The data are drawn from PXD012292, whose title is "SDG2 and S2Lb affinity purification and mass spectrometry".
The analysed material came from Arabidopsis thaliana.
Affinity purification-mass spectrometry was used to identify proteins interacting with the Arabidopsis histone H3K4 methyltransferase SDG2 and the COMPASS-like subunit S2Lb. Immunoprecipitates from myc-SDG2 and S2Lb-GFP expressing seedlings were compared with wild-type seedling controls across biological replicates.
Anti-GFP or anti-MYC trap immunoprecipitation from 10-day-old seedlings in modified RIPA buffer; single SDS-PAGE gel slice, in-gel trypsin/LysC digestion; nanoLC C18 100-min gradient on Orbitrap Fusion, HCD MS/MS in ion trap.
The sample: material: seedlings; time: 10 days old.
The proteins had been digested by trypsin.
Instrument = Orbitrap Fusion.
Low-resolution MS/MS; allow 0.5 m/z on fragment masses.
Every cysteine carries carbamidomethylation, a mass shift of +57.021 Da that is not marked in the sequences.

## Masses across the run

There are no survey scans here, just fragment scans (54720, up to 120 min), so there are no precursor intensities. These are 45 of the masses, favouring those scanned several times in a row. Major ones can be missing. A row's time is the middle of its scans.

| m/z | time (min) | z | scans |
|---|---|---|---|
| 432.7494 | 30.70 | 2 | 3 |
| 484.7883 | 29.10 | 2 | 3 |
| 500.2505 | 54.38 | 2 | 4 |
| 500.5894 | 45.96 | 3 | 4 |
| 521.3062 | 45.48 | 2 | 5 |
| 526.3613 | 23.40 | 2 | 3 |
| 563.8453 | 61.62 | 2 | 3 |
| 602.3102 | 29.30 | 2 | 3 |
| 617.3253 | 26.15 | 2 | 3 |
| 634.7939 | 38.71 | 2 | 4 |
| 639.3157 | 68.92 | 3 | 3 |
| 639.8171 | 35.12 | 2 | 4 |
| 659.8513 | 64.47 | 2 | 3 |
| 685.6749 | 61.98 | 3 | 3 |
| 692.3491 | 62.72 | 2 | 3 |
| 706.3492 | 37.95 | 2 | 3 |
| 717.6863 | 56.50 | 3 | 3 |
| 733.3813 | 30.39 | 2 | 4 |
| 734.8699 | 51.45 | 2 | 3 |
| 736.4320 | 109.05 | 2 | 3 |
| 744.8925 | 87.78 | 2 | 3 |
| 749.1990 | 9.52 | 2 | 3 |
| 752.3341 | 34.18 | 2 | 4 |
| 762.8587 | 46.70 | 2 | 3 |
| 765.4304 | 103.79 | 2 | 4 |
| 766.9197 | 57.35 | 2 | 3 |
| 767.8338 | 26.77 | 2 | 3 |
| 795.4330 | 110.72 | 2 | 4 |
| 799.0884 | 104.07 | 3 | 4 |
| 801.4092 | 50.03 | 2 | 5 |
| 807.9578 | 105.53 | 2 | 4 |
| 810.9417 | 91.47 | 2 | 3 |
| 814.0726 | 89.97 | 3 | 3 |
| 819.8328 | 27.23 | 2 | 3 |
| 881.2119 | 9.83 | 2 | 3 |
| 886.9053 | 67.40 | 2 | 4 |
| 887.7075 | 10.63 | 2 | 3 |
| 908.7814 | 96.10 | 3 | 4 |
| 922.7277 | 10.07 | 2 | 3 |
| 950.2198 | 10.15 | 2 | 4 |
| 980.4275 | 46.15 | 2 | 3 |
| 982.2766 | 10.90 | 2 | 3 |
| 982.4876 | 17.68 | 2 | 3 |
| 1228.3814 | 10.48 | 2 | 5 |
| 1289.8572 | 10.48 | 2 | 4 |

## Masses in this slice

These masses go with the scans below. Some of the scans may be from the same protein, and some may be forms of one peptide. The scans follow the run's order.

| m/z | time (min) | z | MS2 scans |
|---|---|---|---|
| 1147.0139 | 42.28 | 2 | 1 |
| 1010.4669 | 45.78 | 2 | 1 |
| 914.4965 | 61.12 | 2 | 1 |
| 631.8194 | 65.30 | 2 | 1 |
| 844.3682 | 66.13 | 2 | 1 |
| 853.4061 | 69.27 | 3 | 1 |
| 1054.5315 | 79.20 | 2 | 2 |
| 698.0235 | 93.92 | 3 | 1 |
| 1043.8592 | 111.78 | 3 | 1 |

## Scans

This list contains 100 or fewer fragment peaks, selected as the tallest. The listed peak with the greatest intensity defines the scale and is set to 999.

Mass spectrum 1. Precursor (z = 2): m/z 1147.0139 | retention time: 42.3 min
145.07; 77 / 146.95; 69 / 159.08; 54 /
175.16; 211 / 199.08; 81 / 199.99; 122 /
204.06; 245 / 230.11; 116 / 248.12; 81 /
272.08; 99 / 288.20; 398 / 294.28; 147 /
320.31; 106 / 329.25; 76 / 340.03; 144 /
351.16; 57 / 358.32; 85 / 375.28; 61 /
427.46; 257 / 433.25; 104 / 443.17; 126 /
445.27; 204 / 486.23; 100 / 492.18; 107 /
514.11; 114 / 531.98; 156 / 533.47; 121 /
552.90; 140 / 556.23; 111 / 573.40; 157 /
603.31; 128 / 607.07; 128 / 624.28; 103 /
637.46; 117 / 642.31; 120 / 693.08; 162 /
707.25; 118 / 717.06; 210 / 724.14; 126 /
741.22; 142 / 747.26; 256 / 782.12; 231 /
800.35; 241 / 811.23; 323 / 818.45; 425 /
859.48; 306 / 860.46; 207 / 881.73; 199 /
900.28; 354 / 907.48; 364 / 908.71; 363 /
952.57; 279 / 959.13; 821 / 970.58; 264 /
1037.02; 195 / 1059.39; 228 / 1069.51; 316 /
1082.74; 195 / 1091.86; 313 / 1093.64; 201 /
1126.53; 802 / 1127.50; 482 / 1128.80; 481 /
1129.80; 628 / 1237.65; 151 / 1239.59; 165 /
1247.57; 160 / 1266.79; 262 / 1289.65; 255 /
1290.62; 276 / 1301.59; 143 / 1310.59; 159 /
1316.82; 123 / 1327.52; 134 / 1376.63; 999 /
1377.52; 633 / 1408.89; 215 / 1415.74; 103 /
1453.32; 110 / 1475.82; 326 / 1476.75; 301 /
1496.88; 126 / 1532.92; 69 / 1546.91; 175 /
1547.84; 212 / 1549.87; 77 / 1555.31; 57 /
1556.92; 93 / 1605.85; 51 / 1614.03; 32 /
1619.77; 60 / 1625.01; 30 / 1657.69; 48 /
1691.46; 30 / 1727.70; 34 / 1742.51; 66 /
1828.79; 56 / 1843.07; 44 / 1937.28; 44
Possible identities: {"SAAQSSSQAVSYGSGNSDTDVFK": 0.99}
What each peak is:
* 146.95 = y1
* 294.28 = y2
* 724.14 = y6
* 811.23 = y7
* 1069.51 = y10
* 1126.53 = y11
* 1289.65 = y12
* 1376.63 = y13
* 1475.82 = y14
* 1546.91 = y15
* 881.73 = y17^2+
* 159.08 = b2
* 230.11 = b3
* 358.32 = b4
* 445.27 = b5
* 747.26 = b8
* 818.45 = b9
* 375.28 = y3-H2O
* 907.48 = y8-H2O
* 1657.69 = y16-NH3
* 340.03 = b4-H2O
* 514.11 = b6-H2O
* 800.35 = b9-H2O
* 1127.50 = y11 isotope
* 1377.52 = y13 isotope
* 1476.75 = y14 isotope

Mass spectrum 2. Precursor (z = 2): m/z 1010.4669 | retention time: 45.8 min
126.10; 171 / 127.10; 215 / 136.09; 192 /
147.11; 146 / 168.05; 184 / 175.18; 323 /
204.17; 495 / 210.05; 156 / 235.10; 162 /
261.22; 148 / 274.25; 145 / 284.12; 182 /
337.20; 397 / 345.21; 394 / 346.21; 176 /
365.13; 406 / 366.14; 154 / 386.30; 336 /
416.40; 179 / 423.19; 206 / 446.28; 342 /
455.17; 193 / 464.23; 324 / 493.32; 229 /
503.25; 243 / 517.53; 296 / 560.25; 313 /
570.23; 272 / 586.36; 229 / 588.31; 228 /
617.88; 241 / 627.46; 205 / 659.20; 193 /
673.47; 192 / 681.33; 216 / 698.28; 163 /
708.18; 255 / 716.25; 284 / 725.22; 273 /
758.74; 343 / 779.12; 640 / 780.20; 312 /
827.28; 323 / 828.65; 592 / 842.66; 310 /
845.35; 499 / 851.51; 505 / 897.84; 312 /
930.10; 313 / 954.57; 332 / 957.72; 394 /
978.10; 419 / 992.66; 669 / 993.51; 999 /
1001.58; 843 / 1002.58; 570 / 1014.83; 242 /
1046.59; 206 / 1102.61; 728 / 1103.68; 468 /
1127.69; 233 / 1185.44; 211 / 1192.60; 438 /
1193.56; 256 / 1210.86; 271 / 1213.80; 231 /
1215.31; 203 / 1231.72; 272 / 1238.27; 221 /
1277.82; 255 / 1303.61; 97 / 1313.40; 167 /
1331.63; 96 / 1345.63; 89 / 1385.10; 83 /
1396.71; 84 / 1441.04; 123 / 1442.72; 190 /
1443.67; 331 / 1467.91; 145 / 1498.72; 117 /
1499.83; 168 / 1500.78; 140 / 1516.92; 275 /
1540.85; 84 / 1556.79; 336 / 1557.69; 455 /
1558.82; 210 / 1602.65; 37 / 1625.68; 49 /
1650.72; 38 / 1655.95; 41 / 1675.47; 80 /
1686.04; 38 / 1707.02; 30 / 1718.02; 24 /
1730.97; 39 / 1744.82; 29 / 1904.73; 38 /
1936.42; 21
Possible identities: {"SGGYVGGPNEGGGGGGGWATAVR": 0.99}
What each peak is:
* 175.18 = y1
* 274.25 = y2
* 345.21 = y3
* 446.28 = y4
* 1102.61 = y13
* 1231.72 = y14
* 1345.63 = y15
* 673.47 = y15^2+
* 1442.72 = y16
* 1499.83 = y17
* 1556.79 = y18
* 779.12 = y18^2+
* 1655.95 = y19
* 828.65 = y19^2+
* 365.13 = b4
* 464.23 = b5
* 127.10 = b2-H2O
* 503.25 = b6-H2O
* 560.25 = b7-H2O
* 1185.44 = b15-H2O
* 1557.69 = b19-NH3
* 337.20 = a4
* 493.32 = a6
* 1001.58 = p-H2O^2+
* 136.09 = Imm-Y
* 1103.68 = y13 isotope
* 1500.78 = y17 isotope
* 1558.82 = b19-NH3 isotope

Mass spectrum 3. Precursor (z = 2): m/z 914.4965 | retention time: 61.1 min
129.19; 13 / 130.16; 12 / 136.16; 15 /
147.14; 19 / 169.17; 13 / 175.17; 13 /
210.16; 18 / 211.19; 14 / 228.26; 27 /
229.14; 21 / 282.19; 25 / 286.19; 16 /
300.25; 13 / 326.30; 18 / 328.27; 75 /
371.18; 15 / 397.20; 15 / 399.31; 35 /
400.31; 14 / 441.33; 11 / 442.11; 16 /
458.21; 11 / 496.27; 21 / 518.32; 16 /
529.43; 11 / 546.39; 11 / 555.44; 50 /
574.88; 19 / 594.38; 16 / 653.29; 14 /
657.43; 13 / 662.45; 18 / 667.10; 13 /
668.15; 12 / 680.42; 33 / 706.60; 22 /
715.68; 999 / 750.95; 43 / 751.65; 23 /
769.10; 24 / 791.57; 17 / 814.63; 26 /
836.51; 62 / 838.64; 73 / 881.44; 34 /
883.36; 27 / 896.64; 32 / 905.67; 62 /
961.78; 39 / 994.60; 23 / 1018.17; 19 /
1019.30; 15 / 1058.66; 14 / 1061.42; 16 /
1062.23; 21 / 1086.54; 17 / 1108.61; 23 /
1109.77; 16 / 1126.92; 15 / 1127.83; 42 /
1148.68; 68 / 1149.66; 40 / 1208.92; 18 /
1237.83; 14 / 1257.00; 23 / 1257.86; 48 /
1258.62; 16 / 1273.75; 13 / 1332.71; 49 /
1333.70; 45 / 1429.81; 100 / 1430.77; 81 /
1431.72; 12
Possible identities: {"LDVAPPSPQSPPSPPTLK": 0.99}
What each peak is:
* 555.44 = y5
* 836.51 = y8
* 1148.68 = y11
* 1332.71 = y13
* 1429.81 = y14
* 715.68 = y14^2+
* 750.95 = y15^2+
* 229.14 = b2
* 328.27 = b3
* 399.31 = b4
* 496.27 = b5
* 680.42 = b7
* 706.60 = y14-H2O^2+
* 1149.66 = y11 isotope
* 1333.70 = y13 isotope
* 1430.77 = y14 isotope

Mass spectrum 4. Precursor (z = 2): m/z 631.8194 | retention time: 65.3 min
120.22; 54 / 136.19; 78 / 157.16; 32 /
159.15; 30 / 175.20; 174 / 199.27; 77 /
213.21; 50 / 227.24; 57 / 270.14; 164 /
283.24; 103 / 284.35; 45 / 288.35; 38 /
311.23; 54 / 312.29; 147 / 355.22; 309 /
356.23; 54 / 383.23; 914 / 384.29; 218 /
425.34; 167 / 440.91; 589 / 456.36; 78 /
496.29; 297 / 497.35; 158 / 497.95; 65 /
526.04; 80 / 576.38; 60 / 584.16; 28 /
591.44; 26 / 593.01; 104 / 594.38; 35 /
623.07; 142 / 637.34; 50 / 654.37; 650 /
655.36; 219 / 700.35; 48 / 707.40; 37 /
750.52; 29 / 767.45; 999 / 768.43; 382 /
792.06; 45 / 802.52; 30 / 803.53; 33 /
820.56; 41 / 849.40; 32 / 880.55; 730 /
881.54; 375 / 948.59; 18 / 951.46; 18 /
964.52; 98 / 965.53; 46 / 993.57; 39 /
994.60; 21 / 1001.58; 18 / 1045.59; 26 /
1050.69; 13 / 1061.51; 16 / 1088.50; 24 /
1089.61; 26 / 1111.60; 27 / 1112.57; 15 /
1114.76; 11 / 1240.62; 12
Possible identities: none found

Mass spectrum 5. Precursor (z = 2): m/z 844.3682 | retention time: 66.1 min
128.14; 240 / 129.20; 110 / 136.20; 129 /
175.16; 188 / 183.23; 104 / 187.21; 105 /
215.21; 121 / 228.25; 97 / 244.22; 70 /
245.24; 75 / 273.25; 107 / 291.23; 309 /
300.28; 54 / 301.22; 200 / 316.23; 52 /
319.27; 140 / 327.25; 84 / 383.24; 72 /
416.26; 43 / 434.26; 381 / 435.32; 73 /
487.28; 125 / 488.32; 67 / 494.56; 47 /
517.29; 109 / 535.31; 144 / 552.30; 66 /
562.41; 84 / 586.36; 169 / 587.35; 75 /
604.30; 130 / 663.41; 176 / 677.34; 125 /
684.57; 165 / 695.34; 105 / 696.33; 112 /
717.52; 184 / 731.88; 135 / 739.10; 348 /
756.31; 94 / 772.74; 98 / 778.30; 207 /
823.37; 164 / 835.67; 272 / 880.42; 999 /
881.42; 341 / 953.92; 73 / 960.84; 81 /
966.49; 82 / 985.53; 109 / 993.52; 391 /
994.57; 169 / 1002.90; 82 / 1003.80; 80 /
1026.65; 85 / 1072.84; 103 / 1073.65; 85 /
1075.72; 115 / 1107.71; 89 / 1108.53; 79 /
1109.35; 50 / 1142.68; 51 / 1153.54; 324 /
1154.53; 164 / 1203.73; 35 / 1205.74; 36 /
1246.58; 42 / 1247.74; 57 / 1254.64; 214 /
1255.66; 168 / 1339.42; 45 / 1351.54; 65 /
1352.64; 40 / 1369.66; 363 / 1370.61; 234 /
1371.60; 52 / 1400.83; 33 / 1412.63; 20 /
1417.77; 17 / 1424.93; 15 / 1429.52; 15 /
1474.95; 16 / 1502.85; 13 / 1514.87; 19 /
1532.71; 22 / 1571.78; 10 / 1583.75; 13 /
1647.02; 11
Possible identities: {"[Acetyl]-IYDTCIGCTQCVR": 0.75, "other": 0.25}
What each peak is:
* 175.16 = y1
* 562.41 = y4
* 663.41 = y5
* 823.37 = y6
* 880.42 = y7
* 993.52 = y8
* 1153.54 = y9
* 1254.64 = y10
* 1369.66 = y11
* 1532.71 = y12
* 319.27 = b2
* 535.31 = b4
* 695.34 = b5
* 1351.54 = y11-H2O
* 301.22 = b2-H2O
* 517.29 = b4-H2O
* 677.34 = b5-H2O
* 128.14 = a1
* 291.23 = a2
* 434.26 = y3 or b3
* 835.67 = p-H2O^2+
* 136.20 = Imm-Y
* 881.42 = y7 isotope
* 994.57 = y8 isotope
* 1154.53 = y9 isotope
* 1255.66 = y10 isotope
* 1370.61 = y11 isotope

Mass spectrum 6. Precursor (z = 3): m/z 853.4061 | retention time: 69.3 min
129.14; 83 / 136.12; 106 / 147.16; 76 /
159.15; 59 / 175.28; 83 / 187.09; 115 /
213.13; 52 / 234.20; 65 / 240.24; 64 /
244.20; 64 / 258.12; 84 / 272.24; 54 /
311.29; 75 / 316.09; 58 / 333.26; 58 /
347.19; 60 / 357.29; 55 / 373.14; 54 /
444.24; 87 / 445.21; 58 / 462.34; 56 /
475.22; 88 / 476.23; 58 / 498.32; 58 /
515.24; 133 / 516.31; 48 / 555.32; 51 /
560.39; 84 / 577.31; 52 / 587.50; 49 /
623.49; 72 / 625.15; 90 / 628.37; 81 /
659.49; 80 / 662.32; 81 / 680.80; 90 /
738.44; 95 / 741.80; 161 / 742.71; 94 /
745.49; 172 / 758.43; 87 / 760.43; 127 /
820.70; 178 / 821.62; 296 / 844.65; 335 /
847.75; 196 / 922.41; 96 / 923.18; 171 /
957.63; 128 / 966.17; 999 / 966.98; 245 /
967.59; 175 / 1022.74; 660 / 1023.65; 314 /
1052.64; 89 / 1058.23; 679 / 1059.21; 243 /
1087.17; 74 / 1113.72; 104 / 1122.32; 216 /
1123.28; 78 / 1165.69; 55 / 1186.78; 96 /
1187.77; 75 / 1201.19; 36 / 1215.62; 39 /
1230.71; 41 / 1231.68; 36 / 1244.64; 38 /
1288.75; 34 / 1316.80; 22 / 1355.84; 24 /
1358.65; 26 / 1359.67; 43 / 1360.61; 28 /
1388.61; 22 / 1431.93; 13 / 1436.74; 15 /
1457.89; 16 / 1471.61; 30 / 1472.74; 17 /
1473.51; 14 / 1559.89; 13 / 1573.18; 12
Possible identities: {"ADEQALSQLLEDRDVDAVDENGR": 0.99}
What each peak is:
* 175.28 = y1
* 475.22 = y4
* 760.43 = y7
* 623.49 = y11^2+
* 680.80 = y12^2+
* 745.49 = y13^2+
* 922.41 = y16^2+
* 966.17 = y17^2+
* 1022.74 = y18^2+
* 1058.23 = y19^2+
* 1122.32 = y20^2+
* 1186.78 = y21^2+
* 187.09 = b2
* 316.09 = b3
* 444.24 = b4
* 515.24 = b5
* 258.12 = b5^2+
* 628.37 = b6
* 498.32 = b5-NH3
* 1052.64 = b10-NH3
* 159.15 = a2
* 847.75 = p-H2O^3+
* 516.31 = b5 isotope

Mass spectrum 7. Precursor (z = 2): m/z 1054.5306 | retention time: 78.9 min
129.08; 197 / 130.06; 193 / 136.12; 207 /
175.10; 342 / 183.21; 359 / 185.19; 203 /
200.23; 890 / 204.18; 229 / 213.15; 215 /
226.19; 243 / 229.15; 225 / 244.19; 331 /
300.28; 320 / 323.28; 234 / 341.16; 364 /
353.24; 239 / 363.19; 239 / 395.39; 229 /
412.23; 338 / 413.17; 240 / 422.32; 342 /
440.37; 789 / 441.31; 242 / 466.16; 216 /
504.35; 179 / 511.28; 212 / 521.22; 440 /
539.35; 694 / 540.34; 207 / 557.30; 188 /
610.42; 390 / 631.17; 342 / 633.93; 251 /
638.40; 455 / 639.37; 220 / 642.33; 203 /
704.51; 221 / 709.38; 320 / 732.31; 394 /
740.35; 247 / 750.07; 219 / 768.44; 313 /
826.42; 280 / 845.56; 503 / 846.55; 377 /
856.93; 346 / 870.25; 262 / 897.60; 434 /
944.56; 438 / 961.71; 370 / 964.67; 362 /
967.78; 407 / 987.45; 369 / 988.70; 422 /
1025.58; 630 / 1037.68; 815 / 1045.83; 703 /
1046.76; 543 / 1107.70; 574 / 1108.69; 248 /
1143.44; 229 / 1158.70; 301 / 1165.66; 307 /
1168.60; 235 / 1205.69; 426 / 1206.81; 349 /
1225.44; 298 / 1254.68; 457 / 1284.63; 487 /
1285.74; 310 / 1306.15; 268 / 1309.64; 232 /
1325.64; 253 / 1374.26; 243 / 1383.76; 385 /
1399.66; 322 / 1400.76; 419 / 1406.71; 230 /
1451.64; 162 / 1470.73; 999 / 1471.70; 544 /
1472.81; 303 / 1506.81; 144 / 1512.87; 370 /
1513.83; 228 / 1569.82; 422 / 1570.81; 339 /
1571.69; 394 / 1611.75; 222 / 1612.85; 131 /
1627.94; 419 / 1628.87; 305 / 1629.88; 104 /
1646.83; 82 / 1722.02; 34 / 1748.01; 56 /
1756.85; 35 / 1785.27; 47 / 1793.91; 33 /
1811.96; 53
Possible identities: {"VSGPVVVADGMAGAAM[Oxidation]YELVR": 0.99}
What each peak is:
* 175.10 = y1
* 826.42 = y6
* 897.60 = y7
* 1025.58 = y9
* 1284.63 = y12
* 1399.66 = y13
* 1470.73 = y14
* 1569.82 = y15
* 961.71 = y19^2+
* 244.19 = b3
* 341.16 = b4
* 440.37 = b5
* 539.35 = b6
* 638.40 = b7
* 709.38 = b8
* 1722.02 = b18
* 633.93 = y12-H2O^2+
* 226.19 = b3-H2O
* 323.28 = b4-H2O
* 422.32 = b5-H2O
* 610.42 = a7
* 1045.83 = p-H2O^2+
* 136.12 = Imm-Y
* 441.31 = b5 isotope
* 540.34 = b6 isotope
* 639.37 = b7 isotope
* 1285.74 = y12 isotope
* 1471.70 = y14 isotope
* 1570.81 = y15 isotope

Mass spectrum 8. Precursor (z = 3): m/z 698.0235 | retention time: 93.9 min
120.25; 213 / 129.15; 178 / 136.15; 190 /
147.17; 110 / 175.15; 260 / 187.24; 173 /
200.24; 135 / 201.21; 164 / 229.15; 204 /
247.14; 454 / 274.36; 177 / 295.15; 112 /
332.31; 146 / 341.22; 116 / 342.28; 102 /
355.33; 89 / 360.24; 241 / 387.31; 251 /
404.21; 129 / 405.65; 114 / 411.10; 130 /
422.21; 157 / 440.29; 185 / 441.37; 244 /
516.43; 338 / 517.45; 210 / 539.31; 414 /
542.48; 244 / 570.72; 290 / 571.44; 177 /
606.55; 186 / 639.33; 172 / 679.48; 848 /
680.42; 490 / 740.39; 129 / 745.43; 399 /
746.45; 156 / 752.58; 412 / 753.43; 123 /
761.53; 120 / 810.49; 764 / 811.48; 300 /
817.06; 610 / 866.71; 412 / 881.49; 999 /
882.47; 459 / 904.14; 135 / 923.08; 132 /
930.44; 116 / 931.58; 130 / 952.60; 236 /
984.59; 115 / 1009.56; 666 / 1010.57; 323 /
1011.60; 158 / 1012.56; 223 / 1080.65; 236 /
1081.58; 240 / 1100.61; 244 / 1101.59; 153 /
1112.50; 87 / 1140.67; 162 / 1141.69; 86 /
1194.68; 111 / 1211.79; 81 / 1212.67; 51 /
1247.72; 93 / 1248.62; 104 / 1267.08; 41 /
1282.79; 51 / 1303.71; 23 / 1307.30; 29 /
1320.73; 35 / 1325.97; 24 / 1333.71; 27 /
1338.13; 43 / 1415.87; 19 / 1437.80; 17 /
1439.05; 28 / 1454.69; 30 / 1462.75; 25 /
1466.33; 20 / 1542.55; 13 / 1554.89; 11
Compared with scan 7, the neutral mass is about 16.00 Da lighter. Recurring here: that scan's b4, b5, b6 and y1. Shifted by that mass: that scan's y6 to 810.49, y9 to 1009.56, y14 to 1454.69.
Possible identities: {"VSGPVVVADGMAGAAMYELVR": 0.99}
What each peak is:
* 175.15 = y1
* 274.36 = y2
* 387.31 = y3
* 516.43 = y4
* 679.48 = y5
* 810.49 = y6
* 952.60 = y8
* 1009.56 = y9
* 1080.65 = y10
* 1454.69 = y14
* 187.24 = b2
* 341.22 = b4
* 440.29 = b5
* 539.31 = b6
* 1012.56 = b11
* 542.48 = b12^2+
* 1140.67 = b13
* 570.72 = b13^2+
* 1282.79 = b15
* 422.21 = b5-H2O
* 441.37 = b10^2+ or y7^2+
* 606.55 = b14^2+ or y11^2+
* 881.49 = y7 or b10
* 1211.79 = b14 or y11
* 136.15 = Imm-Y
* 680.42 = y5 isotope
* 811.48 = y6 isotope
* 1010.57 = y9 isotope
* 1141.69 = b13 isotope

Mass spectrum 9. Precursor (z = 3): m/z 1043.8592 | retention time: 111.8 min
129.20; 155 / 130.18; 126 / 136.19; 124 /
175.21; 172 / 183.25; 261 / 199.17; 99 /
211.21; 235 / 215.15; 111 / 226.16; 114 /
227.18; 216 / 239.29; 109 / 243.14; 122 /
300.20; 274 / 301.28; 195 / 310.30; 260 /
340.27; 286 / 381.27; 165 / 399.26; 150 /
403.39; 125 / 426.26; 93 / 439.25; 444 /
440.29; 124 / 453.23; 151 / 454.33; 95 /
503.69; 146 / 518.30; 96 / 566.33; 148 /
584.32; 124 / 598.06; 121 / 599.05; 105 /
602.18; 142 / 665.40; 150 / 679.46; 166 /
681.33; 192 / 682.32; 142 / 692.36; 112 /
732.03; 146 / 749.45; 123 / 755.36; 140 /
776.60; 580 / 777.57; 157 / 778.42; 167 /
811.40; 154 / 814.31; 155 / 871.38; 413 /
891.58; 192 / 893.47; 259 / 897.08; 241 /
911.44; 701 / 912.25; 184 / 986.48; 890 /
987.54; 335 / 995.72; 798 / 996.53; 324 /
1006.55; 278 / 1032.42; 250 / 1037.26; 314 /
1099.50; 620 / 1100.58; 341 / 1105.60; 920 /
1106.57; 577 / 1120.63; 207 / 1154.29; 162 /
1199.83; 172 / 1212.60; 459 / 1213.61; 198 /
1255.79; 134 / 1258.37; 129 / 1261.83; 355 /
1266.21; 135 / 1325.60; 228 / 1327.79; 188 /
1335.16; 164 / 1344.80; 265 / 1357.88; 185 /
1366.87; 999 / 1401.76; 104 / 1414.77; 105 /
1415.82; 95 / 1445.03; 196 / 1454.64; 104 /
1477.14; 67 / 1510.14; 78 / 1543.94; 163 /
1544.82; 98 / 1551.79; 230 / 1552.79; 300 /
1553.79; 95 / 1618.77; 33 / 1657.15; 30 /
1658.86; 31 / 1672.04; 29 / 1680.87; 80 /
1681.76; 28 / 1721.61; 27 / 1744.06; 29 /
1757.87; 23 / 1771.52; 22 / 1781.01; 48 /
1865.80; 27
Possible identities: no peptide assigned

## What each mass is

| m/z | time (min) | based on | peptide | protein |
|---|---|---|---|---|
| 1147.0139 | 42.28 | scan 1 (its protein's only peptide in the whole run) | SAAQSSSQAVSYGSGNSDTDVFK | HOZ (rests on one peptide) |
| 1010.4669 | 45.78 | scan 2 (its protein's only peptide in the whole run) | SGGYVGGPNEGGGGGGGWATAVR | At1g30440 (rests on one peptide) |
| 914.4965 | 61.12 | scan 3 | LDVAPPSPQSPPSPPTLK | HCF173 |
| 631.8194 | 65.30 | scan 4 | not assigned | - |
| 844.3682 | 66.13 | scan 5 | [Acetyl]-IYDTCIGCTQCVR (uncertain) | psaC, if the peptide is right |
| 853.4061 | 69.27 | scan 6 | ADEQALSQLLEDRDVDAVDENGR | CAO |
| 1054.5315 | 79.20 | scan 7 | VSGPVVVADGMAGAAM[Oxidation]YELVR | VHA-A |
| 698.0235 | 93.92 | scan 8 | VSGPVVVADGMAGAAMYELVR | VHA-A |
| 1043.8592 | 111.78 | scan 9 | not assigned | - |